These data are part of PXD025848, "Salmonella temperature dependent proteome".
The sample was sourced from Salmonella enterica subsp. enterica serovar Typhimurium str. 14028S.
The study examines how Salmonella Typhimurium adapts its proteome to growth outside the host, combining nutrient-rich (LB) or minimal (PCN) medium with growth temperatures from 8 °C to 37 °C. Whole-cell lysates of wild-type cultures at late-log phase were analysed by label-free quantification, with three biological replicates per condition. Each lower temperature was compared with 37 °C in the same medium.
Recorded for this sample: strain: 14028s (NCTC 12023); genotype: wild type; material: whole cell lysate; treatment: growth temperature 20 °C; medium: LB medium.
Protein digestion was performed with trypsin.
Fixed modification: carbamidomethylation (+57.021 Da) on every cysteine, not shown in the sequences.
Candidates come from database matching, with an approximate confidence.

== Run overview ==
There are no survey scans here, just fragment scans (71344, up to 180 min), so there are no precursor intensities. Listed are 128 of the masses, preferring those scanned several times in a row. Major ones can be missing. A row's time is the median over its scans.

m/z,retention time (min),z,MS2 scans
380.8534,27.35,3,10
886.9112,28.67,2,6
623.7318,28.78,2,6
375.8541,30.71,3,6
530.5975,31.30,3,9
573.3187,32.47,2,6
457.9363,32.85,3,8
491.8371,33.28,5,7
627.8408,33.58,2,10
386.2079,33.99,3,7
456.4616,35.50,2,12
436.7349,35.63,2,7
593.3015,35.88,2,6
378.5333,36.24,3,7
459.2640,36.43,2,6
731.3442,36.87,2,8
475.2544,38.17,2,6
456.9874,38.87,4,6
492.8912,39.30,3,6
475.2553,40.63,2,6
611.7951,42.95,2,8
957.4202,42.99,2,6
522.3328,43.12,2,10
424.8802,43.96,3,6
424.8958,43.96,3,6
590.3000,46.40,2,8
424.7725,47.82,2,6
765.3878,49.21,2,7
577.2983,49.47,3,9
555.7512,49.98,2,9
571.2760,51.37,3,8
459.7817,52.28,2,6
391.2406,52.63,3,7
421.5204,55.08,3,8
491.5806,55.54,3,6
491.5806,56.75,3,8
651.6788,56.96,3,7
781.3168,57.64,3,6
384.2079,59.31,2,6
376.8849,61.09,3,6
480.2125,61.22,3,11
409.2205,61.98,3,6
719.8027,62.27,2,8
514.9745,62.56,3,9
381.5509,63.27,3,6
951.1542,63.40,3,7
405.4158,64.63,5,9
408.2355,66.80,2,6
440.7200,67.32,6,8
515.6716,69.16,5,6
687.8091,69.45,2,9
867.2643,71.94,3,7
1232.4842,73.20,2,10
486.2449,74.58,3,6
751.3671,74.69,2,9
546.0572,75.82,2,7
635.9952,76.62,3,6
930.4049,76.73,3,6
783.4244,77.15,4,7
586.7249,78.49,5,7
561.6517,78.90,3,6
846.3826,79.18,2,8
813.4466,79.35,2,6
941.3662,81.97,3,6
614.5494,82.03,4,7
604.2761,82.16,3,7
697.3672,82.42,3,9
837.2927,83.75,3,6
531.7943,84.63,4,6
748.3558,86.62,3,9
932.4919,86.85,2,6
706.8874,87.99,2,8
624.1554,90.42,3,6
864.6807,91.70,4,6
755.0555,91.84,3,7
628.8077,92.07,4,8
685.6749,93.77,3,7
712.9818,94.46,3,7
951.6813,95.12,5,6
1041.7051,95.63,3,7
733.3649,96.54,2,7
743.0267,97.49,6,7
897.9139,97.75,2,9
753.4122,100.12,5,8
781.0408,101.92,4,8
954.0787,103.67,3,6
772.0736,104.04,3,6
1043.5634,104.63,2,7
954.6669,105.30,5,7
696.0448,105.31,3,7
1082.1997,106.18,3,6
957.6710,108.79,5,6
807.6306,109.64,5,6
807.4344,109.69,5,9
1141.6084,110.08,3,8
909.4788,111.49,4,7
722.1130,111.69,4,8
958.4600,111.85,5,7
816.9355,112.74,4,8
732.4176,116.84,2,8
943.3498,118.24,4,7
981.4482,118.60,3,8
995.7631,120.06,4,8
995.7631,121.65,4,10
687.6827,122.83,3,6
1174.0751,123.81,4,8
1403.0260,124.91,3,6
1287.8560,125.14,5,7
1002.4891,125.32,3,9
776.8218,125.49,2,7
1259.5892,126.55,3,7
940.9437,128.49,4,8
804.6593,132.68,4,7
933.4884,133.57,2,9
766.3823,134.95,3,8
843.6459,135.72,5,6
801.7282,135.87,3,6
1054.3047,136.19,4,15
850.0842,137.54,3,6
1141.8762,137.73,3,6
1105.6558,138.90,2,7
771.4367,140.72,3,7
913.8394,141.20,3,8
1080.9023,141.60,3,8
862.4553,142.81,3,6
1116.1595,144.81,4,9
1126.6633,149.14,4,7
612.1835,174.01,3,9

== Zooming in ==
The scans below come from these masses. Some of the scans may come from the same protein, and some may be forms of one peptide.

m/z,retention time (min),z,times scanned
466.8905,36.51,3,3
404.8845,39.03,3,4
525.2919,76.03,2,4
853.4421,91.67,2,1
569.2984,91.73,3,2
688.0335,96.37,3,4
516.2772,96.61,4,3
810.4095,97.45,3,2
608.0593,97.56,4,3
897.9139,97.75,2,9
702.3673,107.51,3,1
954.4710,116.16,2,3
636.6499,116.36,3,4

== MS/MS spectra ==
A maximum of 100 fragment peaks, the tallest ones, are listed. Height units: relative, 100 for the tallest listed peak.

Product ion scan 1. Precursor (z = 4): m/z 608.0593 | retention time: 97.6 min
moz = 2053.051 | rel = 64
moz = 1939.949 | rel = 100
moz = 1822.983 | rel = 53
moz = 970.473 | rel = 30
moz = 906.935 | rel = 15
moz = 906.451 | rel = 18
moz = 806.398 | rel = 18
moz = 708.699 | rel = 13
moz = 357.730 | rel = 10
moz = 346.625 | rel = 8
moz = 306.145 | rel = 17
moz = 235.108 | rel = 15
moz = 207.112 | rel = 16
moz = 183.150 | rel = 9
Ions assigned:
mz,ion
806.398,y13 2+
906.451,y15 2+
1939.949,y17
970.473,y17 2+
2053.051,y18
708.699,y19 3+
306.145,b3
207.112,internal-AY-CO
235.108,internal-AY
Match: AAYALGASLGRYMENSLKEQEK (prob. 0.60); something else (prob. 0.40)

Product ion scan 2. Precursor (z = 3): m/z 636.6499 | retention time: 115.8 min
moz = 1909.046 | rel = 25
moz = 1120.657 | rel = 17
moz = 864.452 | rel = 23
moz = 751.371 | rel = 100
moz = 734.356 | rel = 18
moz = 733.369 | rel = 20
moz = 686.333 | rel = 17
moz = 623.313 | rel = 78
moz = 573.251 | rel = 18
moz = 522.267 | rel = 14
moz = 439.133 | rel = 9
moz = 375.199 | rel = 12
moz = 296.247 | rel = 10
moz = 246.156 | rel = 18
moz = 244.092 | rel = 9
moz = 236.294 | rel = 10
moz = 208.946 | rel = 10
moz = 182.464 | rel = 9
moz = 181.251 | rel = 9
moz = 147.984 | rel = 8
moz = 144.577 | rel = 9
Ions assigned:
mz,ion
246.156,y2
375.199,y3
522.267,y4
623.313,y5
751.371,y6
864.452,y7
573.251,b5
686.333,b6
733.369,y6-H2O
244.092,internal-DQ
Match: LSDQEIEQTLQTFEAR (prob. 0.99)

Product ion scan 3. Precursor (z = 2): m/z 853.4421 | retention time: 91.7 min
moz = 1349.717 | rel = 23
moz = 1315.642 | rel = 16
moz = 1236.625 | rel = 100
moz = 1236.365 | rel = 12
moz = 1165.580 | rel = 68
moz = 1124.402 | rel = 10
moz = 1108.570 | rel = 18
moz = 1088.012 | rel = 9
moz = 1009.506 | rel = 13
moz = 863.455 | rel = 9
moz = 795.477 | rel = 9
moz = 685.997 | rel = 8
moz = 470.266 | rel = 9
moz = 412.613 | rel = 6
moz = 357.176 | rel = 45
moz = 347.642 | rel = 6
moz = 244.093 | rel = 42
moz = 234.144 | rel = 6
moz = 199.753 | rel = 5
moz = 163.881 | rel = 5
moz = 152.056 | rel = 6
Ions assigned:
mz,ion
234.144,y2
1009.506,y9
1108.570,y10
1165.580,y11
1236.625,y12
1349.717,y13
244.093,b2
357.176,b3
470.266,b4
Match: DQLIAGVQDAFADKSK (prob. 0.90)

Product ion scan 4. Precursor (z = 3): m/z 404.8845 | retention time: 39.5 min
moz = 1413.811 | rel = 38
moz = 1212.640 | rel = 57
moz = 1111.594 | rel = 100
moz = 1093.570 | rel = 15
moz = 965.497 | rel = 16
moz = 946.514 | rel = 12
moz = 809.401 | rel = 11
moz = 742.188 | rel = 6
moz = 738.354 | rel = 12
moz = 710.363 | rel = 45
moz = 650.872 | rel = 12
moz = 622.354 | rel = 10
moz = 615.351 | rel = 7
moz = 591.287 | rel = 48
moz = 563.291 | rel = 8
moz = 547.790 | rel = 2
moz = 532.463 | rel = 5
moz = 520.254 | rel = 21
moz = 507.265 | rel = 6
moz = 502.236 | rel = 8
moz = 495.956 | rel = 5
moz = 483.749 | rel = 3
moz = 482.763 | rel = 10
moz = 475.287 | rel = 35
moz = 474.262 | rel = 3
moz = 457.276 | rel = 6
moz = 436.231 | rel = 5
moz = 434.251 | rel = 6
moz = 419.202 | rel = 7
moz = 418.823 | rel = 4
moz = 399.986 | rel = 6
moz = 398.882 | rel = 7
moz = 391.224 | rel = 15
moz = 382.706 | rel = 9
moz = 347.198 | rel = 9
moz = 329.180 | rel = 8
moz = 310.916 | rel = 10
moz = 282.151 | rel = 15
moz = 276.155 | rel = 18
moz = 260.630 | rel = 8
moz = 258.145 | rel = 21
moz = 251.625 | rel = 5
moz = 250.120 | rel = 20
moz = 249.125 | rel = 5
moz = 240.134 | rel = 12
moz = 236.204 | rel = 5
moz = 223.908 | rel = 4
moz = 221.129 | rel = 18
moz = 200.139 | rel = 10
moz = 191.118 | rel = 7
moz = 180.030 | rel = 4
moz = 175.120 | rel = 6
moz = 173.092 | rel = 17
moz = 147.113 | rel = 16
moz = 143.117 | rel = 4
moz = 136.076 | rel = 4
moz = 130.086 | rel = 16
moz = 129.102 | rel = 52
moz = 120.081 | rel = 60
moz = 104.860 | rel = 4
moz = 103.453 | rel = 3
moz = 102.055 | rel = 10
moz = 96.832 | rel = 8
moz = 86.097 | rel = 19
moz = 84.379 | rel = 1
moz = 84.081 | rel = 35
Ions assigned:
mz,ion
147.113,y1
276.155,y2
475.287,y4
622.354,y5
347.198,y6 2+
482.763,y8 2+
1111.594,y9
249.125,b2
520.254,b4
260.630,b4 2+
591.287,b5
738.354,b6
809.401,b7
129.102,y1-H2O
130.086,y1-NH3
258.145,y2-H2O
457.276,y4-H2O
946.514,y8-H2O
1093.570,y9-H2O
547.790,y9-NH3 2+
502.236,b4-H2O
251.625,b4-H2O 2+
221.129,a2
563.291,a5
710.363,a6
398.882,p-H2O 3+
1212.640,p
200.139,internal-AK
329.180,internal-AKE
419.202,internal-FRD
84.081,imm. K-NH3
102.055,imm. E
120.081,imm. F
Match: TFRDAFAKEK (prob. 0.99)

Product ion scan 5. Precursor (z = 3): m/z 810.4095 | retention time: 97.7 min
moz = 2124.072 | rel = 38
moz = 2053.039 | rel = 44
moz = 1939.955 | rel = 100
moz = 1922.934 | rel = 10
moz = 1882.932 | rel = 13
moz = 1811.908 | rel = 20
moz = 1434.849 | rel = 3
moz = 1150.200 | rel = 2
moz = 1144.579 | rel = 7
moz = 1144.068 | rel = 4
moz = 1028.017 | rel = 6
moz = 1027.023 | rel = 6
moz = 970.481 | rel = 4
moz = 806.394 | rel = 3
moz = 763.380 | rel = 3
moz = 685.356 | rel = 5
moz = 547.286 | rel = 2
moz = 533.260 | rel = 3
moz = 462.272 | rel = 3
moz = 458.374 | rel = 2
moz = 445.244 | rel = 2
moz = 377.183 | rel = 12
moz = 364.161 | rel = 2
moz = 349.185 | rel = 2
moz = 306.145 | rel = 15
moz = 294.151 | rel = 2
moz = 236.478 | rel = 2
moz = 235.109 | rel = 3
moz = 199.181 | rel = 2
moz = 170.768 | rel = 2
Ions assigned:
mz,ion
533.260,y4
806.394,y13 2+
1811.908,y15
1882.932,y16
1939.955,y17
970.481,y17 2+
2053.039,y18
1027.023,y18 2+
2124.072,y19
1144.068,y20 2+
306.145,b3
377.183,b4
547.286,b6
1922.934,y17-NH3
349.185,a4
235.109,internal-AY
1144.579,y20 2+ iso1
Match: AAYALGASLGRYMENSLKEQEK (prob. 0.90)

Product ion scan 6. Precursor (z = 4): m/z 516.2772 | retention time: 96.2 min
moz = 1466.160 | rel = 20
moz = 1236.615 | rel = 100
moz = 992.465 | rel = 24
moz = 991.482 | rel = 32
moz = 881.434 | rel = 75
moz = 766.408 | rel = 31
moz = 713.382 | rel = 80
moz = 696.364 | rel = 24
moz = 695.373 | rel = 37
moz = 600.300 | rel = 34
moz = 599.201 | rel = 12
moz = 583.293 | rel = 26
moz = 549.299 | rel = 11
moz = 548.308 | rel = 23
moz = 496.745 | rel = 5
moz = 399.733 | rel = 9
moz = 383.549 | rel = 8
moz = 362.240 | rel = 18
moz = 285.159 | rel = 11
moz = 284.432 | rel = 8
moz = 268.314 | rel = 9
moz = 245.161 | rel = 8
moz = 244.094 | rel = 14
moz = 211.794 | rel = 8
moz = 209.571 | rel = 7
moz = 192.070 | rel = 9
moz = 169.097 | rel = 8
Relative to scan 3, this peptide measures about 356.21 Da heavier. Shared peaks include scan 3's y12. Shifted by that mass: scan 3's b2 to 600.300 (b5 here), b3 to 713.382 (b6 here).
Ions assigned:
mz,ion
362.240,y3
548.308,y5
695.373,y6
766.408,y7
881.434,y8
583.293,y11 2+
1236.615,y12
600.300,b5
713.382,b6
991.482,y9-H2O
992.465,y9-NH3
496.745,y9-NH3 2+
696.364,b6-NH3
244.094,internal-DQ
Match: LDKDQLIAGVQDAFADKSK (prob. 0.99)

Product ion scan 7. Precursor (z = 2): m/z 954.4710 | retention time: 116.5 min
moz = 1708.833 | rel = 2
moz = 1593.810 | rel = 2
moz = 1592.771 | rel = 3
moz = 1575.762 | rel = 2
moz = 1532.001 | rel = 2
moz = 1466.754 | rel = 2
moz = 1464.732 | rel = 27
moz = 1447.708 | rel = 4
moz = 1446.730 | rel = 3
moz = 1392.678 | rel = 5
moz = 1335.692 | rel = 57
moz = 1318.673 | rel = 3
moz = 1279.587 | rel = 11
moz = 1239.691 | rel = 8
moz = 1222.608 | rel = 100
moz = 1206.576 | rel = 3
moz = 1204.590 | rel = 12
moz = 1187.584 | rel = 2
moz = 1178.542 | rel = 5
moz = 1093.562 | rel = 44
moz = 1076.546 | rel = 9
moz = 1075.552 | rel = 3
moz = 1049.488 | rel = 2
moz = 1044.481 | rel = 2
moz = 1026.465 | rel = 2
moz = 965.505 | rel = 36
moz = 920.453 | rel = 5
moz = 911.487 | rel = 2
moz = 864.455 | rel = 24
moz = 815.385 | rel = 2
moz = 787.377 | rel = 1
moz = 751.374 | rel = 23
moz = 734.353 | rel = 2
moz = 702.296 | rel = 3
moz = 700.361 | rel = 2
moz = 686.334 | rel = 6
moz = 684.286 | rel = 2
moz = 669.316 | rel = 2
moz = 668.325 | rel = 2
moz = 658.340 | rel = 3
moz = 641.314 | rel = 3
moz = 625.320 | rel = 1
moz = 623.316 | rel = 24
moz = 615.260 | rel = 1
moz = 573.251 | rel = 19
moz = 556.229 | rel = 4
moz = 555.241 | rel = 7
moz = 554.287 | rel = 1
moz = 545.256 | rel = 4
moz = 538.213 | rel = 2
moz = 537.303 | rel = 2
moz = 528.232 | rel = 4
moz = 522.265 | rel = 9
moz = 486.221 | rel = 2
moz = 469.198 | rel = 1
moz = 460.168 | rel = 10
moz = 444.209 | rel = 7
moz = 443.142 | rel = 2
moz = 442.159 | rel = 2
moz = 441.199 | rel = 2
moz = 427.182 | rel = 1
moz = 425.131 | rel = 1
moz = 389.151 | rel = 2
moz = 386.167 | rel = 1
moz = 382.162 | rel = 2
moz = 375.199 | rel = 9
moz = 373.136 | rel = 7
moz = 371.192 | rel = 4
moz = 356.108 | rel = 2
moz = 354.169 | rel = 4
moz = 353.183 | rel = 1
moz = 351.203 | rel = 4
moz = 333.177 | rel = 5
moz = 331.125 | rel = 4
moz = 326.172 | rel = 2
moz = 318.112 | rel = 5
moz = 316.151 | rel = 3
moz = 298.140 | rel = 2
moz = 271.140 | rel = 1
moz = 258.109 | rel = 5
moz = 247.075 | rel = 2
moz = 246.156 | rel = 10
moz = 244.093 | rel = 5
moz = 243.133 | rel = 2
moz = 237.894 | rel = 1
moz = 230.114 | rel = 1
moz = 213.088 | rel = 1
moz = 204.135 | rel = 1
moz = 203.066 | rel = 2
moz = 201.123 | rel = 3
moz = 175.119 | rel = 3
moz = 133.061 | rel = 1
The same neutral mass as scan 2, in a different charge state. Recurring here: that scan's b5, b6, y2, y3, y4, y5, y6 and y7.
Ions assigned:
mz,ion
175.119,y1
246.156,y2
375.199,y3
522.265,y4
623.316,y5
751.374,y6
864.455,y7
965.505,y8
1093.562,y9
1222.608,y10
1335.692,y11
1464.732,y12
201.123,b2
316.151,b3
444.209,b4
573.251,b5
686.334,b6
815.385,b7
1044.481,b9
734.353,y6-NH3
1075.552,y9-H2O
1076.546,y9-NH3
1204.590,y10-H2O
1318.673,y11-NH3
1446.730,y12-H2O
1447.708,y12-NH3
1575.762,y13-NH3
298.140,b3-H2O
427.182,b4-NH3
555.241,b5-H2O
556.229,b5-NH3
668.325,b6-H2O
669.316,b6-NH3
1026.465,b9-H2O
545.256,a5
658.340,a6
203.066,internal-SD
230.114,internal-QT
243.133,internal-EI
244.093,internal-DQ
258.109,internal-QE
331.125,internal-SDQ
353.183,internal-QEI-H2O
371.192,internal-QEI
373.136,internal-DQE
460.168,internal-SDQE
486.221,internal-DQEI
Match: LSDQEIEQTLQTFEAR (prob. 0.99)

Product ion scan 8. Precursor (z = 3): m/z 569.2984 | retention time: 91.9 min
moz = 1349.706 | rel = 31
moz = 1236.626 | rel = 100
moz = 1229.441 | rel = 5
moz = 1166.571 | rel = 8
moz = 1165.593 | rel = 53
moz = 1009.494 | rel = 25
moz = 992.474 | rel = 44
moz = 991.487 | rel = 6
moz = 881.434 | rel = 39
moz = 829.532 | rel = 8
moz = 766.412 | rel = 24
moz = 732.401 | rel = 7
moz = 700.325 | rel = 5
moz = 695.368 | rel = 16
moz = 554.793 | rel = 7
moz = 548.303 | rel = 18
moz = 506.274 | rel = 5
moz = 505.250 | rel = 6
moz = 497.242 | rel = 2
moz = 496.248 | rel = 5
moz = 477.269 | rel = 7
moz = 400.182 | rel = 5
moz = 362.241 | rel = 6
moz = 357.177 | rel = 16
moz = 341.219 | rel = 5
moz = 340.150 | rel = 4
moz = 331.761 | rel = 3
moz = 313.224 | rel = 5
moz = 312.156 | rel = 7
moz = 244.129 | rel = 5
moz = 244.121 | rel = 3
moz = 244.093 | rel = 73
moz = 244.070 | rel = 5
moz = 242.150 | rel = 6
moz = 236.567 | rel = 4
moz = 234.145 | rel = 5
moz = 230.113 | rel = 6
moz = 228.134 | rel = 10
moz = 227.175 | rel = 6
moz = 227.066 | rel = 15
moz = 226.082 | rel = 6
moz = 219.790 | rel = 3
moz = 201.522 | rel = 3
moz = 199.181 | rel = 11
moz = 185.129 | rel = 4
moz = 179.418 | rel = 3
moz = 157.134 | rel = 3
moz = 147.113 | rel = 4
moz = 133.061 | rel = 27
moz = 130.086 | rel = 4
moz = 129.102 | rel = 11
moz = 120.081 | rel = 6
The same neutral mass as scan 3, at another charge and at about the same time. Shared peaks include that scan's b2, b3, y2, y9, y11, y12 and y13.
Ions assigned:
mz,ion
147.113,y1
234.145,y2
362.241,y3
477.269,y4
548.303,y5
695.368,y6
766.412,y7
881.434,y8
1009.494,y9
505.250,y9 2+
554.793,y10 2+
1165.593,y11
1236.626,y12
1349.706,y13
244.093,b2
357.177,b3
129.102,y1-H2O
130.086,y1-NH3
991.487,y9-H2O
992.474,y9-NH3
496.248,y9-H2O 2+
226.082,b2-H2O
227.066,b2-NH3
340.150,b3-NH3
157.134,internal-IA-CO
185.129,internal-IA
199.181,internal-LI-CO
227.175,internal-LI
228.134,internal-VQ
242.150,internal-QL
244.129,internal-DK
341.219,internal-IAGV
400.182,internal-GVQD
120.081,imm. F
Match: DQLIAGVQDAFADKSK (prob. 0.99)

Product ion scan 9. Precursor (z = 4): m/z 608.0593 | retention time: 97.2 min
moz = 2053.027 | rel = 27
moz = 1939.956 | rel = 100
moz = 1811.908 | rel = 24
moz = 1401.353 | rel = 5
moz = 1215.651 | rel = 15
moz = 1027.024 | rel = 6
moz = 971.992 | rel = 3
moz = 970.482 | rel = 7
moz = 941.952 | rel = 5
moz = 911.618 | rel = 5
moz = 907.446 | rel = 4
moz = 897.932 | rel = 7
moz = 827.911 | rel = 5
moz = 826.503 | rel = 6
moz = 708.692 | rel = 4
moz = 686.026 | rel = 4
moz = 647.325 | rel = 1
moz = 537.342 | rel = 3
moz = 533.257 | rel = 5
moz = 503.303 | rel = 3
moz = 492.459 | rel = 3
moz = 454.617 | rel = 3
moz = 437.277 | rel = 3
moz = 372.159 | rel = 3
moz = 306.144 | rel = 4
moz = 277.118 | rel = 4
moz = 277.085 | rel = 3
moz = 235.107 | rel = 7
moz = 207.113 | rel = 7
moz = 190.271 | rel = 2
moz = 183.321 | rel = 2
The same neutral mass as scan 5, in a different charge state and at about the same time. Recurring here: scan 5's b3, y4, y15, y17, y17 2+, y18 and y18 2+.
Ions assigned:
mz,ion
533.257,y4
1811.908,y15
1939.956,y17
970.482,y17 2+
647.325,y17 3+
2053.027,y18
1027.024,y18 2+
708.692,y19 3+
306.144,b3
897.932,y15-NH3 2+
207.113,internal-AY-CO
235.107,internal-AY
Match: AAYALGASLGRYMENSLKEQEK (prob. 0.90)

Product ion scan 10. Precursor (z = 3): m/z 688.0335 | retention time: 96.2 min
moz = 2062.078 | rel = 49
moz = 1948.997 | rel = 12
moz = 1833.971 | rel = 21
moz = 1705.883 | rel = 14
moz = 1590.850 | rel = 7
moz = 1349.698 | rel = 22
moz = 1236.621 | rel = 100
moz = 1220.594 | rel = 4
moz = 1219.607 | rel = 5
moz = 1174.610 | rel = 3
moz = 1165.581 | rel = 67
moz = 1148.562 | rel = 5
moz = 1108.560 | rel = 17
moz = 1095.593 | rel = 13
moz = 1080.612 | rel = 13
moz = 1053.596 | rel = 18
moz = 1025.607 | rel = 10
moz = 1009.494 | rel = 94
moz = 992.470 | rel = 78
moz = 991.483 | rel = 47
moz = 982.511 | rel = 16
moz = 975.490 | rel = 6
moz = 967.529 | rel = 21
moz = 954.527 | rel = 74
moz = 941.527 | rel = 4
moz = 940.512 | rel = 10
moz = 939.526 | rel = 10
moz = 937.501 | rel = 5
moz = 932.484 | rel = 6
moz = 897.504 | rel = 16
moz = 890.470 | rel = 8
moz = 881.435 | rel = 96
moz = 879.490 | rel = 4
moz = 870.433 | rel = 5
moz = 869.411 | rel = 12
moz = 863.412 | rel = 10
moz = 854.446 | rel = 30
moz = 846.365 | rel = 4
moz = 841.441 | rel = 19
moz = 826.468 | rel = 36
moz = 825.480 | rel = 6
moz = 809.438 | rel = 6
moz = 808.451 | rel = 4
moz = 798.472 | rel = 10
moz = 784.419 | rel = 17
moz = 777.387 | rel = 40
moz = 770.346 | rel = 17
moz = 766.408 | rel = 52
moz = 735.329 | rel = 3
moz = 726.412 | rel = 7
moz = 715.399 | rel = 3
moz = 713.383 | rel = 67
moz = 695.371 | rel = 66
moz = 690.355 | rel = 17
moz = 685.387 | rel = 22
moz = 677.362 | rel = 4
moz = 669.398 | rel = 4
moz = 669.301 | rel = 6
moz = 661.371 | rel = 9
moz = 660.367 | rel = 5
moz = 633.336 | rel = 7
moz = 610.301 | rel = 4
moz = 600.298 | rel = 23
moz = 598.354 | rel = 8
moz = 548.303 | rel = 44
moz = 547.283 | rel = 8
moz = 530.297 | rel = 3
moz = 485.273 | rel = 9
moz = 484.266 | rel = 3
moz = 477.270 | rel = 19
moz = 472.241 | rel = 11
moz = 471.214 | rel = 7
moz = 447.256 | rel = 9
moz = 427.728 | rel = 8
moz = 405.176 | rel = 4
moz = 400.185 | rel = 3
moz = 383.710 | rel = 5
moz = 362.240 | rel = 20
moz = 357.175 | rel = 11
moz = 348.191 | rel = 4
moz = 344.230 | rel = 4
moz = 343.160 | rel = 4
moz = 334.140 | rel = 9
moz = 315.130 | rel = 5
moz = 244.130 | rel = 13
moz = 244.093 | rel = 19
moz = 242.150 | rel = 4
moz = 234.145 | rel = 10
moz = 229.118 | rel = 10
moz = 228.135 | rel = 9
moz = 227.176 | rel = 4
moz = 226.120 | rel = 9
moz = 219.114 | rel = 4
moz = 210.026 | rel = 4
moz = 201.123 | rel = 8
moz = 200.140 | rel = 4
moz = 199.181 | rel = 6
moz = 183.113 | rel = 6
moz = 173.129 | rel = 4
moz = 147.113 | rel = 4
Same neutral mass as scan 6, in a different charge state and at about the same time. Shared peaks include scan 6's b5, b6, y3, y5, y6, y7, y8 and y12.
Ions assigned:
mz,ion
147.113,y1
234.145,y2
362.240,y3
477.270,y4
548.303,y5
695.371,y6
348.191,y6 2+
766.408,y7
383.710,y7 2+
881.435,y8
1009.494,y9
1108.560,y10
1165.581,y11
1236.621,y12
1349.698,y13
1590.850,y15
1705.883,y16
1833.971,y17
1948.997,y18
229.118,b2
472.241,b4
600.298,b5
713.383,b6
826.468,b7
897.504,b8
954.527,b9
1053.596,b10
344.230,y3-H2O
530.297,y5-H2O
677.362,y6-H2O
991.483,y9-H2O
992.470,y9-NH3
1148.562,y11-NH3
610.301,y12-NH3 2+
808.451,b7-H2O
809.438,b7-NH3
879.490,b8-H2O
937.501,b9-NH3
201.123,a2
685.387,a6
798.472,a7
2062.078,p
199.181,internal-LI-CO
200.140,internal-VQ-CO
219.114,internal-AF
227.176,internal-LI
228.135,internal-VQ
242.150,internal-QL
244.093,internal-DQ
244.130,internal-DK
315.130,internal-QDA
334.140,internal-DAF
343.160,internal-VQD
357.175,internal-DQL
400.185,internal-GVQD
405.176,internal-DAFA
485.273,internal-KDQL
Match: LDKDQLIAGVQDAFADKSK (prob. 0.99)

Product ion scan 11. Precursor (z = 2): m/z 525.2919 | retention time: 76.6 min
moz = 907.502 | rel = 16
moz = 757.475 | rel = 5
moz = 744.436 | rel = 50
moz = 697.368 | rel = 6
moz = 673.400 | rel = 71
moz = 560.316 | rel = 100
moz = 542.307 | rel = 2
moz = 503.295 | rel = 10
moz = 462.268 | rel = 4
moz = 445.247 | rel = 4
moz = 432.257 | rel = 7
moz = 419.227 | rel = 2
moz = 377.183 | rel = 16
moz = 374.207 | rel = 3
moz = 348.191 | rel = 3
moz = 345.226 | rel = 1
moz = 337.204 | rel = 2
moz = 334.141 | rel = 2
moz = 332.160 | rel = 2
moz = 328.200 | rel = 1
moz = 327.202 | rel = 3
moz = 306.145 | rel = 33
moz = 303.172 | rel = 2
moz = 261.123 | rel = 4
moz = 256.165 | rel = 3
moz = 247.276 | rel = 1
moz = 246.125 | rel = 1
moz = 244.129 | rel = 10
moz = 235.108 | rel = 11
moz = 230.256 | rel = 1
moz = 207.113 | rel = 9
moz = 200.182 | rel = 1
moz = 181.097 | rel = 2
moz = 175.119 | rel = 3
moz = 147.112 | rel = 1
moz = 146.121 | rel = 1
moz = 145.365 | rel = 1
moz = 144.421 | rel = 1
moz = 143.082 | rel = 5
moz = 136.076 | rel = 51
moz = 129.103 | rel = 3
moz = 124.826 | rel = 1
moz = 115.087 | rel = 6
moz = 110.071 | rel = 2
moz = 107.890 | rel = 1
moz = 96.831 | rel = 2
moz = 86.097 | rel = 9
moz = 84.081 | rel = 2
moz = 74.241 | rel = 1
Against scan 5, this peptide measures about 1379.64 Da lighter. Recurring here: that scan's b3 and b4. Shifted by that mass, divided by the ion's charge: that scan's y16 to 503.295 (y5 here), y17 to 560.316 (y6 here), y18 to 673.400 (y7 here), y18 2+ to 337.204 (y7 2+ here), y19 to 744.436 (y8 here).
Ions assigned:
mz,ion
175.119,y1
345.226,y3
432.257,y4
503.295,y5
560.316,y6
673.400,y7
337.204,y7 2+
744.436,y8
907.502,y9
143.082,b2
306.145,b3
377.183,b4
328.200,y3-NH3
542.307,y6-H2O
445.247,y9-H2O 2+
115.087,a2
207.113,internal-AY-CO
235.108,internal-AY
348.191,internal-YAL
419.227,internal-AYAL
86.097,imm. L/I
136.076,imm. Y
Match: AAYALGASLGR (prob. 0.99)

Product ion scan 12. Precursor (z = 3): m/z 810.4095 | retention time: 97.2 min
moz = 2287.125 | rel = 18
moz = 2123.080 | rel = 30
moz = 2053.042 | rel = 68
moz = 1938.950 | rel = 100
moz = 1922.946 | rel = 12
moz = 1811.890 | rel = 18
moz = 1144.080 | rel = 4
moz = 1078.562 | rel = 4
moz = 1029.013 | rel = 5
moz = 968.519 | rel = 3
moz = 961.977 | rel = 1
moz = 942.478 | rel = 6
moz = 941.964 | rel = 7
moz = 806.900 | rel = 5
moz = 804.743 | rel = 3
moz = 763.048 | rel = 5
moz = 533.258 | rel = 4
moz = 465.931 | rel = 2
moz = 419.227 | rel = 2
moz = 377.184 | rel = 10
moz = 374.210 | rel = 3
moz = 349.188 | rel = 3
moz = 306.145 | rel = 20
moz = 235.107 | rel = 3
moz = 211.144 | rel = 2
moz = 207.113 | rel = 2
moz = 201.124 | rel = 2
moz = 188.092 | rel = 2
Same precursor as scan 5. Shared peaks include scan 5's b3, b4, y4, y15, y18 and y20 2+.
Ions assigned:
mz,ion
533.258,y4
1811.890,y15
941.964,y16 2+
2053.042,y18
2287.125,y20
1144.080,y20 2+
763.048,y20 3+
306.145,b3
377.184,b4
1922.946,y17-NH3
961.977,y17-NH3 2+
349.188,a4
804.743,p-NH3 3+
201.124,internal-SL
207.113,internal-AY-CO
235.107,internal-AY
419.227,internal-AYAL
Match: AAYALGASLGRYMENSLKEQEK (prob. 0.90)

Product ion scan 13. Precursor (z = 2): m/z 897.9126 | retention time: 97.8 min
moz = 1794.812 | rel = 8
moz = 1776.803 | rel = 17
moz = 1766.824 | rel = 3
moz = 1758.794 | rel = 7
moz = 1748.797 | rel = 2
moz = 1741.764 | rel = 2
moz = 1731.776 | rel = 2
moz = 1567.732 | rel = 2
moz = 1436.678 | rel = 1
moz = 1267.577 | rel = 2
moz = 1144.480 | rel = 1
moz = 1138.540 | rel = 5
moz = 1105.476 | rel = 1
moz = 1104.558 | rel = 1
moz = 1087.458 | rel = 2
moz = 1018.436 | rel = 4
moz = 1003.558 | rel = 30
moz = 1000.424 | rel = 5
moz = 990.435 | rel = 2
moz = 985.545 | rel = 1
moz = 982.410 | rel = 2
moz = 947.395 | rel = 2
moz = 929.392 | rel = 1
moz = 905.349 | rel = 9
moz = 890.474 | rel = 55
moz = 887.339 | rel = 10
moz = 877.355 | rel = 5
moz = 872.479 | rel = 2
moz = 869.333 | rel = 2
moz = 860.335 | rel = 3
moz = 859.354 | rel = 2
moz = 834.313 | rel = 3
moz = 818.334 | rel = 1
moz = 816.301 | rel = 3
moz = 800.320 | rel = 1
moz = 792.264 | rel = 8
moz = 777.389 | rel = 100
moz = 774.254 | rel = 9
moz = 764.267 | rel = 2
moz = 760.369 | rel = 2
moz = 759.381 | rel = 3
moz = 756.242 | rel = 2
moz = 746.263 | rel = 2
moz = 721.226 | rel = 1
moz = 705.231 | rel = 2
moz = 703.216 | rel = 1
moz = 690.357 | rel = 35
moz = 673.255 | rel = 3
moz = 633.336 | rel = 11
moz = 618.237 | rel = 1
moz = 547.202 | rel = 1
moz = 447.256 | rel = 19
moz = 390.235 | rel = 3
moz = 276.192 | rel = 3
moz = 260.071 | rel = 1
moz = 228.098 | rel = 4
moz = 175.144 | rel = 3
Ions assigned: no assignments
Match: no peptide assigned

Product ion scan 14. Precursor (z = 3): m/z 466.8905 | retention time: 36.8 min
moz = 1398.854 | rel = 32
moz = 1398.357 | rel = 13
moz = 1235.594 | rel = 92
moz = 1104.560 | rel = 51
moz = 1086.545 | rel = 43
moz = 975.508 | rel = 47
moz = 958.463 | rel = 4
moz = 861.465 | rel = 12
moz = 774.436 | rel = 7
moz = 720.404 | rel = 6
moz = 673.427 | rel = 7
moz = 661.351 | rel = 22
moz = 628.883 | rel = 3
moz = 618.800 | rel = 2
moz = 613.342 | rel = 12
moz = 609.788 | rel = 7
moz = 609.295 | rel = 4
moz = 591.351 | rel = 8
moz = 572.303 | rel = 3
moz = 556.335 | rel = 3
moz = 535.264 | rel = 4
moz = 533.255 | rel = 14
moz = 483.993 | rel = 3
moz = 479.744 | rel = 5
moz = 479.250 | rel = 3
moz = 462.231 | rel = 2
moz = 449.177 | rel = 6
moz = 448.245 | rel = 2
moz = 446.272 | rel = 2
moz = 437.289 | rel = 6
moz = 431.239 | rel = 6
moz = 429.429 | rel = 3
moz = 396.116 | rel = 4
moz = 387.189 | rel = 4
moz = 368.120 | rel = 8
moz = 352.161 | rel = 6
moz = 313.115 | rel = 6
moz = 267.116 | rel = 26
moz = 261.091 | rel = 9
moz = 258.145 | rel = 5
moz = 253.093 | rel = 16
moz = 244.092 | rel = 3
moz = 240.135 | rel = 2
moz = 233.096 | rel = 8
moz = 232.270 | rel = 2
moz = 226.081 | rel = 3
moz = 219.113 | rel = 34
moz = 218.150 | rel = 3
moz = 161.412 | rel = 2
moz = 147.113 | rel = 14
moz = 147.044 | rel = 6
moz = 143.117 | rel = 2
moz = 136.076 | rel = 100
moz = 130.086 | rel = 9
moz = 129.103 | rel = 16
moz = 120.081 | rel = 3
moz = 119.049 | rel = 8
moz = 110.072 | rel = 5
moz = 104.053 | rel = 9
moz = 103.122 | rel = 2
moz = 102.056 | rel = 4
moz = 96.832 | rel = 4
Ions assigned:
mz,ion
147.113,y1
533.255,y4
661.351,y5
774.436,y6
861.465,y7
431.239,y7 2+
975.508,y8
1104.560,y9
1235.594,y10
129.103,y1-H2O
130.086,y1-NH3
258.145,y2-H2O
387.189,y3-NH3
479.250,y8-H2O 2+
479.744,y8-NH3 2+
1086.545,y9-H2O
609.295,y10-H2O 2+
609.788,y10-NH3 2+
267.116,a2
226.081,internal-EN-H2O
233.096,internal-ME-CO
244.092,internal-EN
261.091,internal-ME
102.056,imm. E
104.053,imm. M
136.076,imm. Y
Match: YMENSLKEQEK (prob. 0.99)

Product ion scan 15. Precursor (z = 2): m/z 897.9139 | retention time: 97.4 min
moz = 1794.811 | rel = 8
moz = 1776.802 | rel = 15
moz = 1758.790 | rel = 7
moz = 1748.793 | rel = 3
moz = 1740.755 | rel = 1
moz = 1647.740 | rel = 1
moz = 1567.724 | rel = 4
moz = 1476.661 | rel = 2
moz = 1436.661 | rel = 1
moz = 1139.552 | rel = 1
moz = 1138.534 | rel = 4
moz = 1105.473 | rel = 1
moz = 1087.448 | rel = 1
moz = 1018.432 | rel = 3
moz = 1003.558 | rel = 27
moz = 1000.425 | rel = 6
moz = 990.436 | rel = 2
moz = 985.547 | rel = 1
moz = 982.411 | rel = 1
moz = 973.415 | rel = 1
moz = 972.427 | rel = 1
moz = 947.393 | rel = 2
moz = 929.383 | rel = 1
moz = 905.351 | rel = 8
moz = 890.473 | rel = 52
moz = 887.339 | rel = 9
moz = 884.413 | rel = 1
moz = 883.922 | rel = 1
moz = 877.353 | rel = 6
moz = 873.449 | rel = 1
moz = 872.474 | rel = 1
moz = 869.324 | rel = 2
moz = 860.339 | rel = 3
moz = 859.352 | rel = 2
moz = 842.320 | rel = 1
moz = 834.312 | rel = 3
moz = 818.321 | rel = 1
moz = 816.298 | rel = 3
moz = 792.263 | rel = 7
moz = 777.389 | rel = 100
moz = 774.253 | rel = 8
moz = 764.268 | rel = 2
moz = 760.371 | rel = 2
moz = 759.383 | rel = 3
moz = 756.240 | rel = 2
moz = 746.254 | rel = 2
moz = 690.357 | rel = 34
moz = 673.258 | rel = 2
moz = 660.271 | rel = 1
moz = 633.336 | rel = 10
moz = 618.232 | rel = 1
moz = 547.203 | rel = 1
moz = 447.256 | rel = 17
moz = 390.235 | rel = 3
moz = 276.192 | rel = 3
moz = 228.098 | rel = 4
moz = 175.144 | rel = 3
Ions assigned: no assignments
Match: unknown

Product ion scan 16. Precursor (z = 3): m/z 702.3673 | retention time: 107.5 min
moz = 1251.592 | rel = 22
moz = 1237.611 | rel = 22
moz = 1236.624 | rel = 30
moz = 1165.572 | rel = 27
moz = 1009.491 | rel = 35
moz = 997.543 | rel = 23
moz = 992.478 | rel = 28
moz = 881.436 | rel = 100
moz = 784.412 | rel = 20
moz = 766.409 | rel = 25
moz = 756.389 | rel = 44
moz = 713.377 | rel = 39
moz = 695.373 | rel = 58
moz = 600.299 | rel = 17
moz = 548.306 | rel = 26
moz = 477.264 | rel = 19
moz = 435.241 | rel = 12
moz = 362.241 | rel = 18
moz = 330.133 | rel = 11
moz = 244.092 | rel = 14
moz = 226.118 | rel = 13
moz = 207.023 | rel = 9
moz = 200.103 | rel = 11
Relative to scan 6, the neutral mass is about 43.00 Da heavier. The peaks in common include scan 6's y3, y5, y6, y7, y8 and y12. Moved by the same mass: that scan's b6 to 756.389.
Ions assigned:
mz,ion
362.241,y3
477.264,y4
548.306,y5
695.373,y6
766.409,y7
881.436,y8
1009.491,y9
1165.572,y11
1236.624,y12
756.389,b6
435.241,b7 2+
997.543,b9
992.478,y9-NH3
244.092,internal-DQ
Match: (carb)-LDKDQLIAGVQDAFADKSK (prob. 0.70); something else (prob. 0.30)

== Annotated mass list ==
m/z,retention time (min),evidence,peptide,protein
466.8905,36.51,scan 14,YMENSLKEQEK,fkpA
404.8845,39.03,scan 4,TFRDAFAKEK,fkpA
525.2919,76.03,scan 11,AAYALGASLGR,fkpA
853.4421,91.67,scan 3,DQLIAGVQDAFADKSK,fkpA
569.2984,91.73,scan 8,DQLIAGVQDAFADKSK,fkpA
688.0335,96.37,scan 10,LDKDQLIAGVQDAFADKSK,fkpA
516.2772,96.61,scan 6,LDKDQLIAGVQDAFADKSK,fkpA
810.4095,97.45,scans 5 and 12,AAYALGASLGRYMENSLKEQEK,fkpA
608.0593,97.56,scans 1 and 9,AAYALGASLGRYMENSLKEQEK,fkpA
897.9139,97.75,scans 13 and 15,not assigned,-
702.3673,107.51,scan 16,(carb)-LDKDQLIAGVQDAFADKSK (uncertain),"fkpA, if the peptide is right"
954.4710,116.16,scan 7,LSDQEIEQTLQTFEAR,fkpA
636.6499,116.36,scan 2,LSDQEIEQTLQTFEAR,fkpA

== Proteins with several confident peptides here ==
- Scans 2, 3, 4, 5, 6, 7, 8, 9, 10, 11, 12 and 14: 7 peptides of Peptidyl-prolyl cis-trans isomerase (fkpA, A0A0F6B7Q0). These scans cover residues 48-69, 74-108 and 130-139 of its 272 residues. Scans 1 and 16 may belong here too.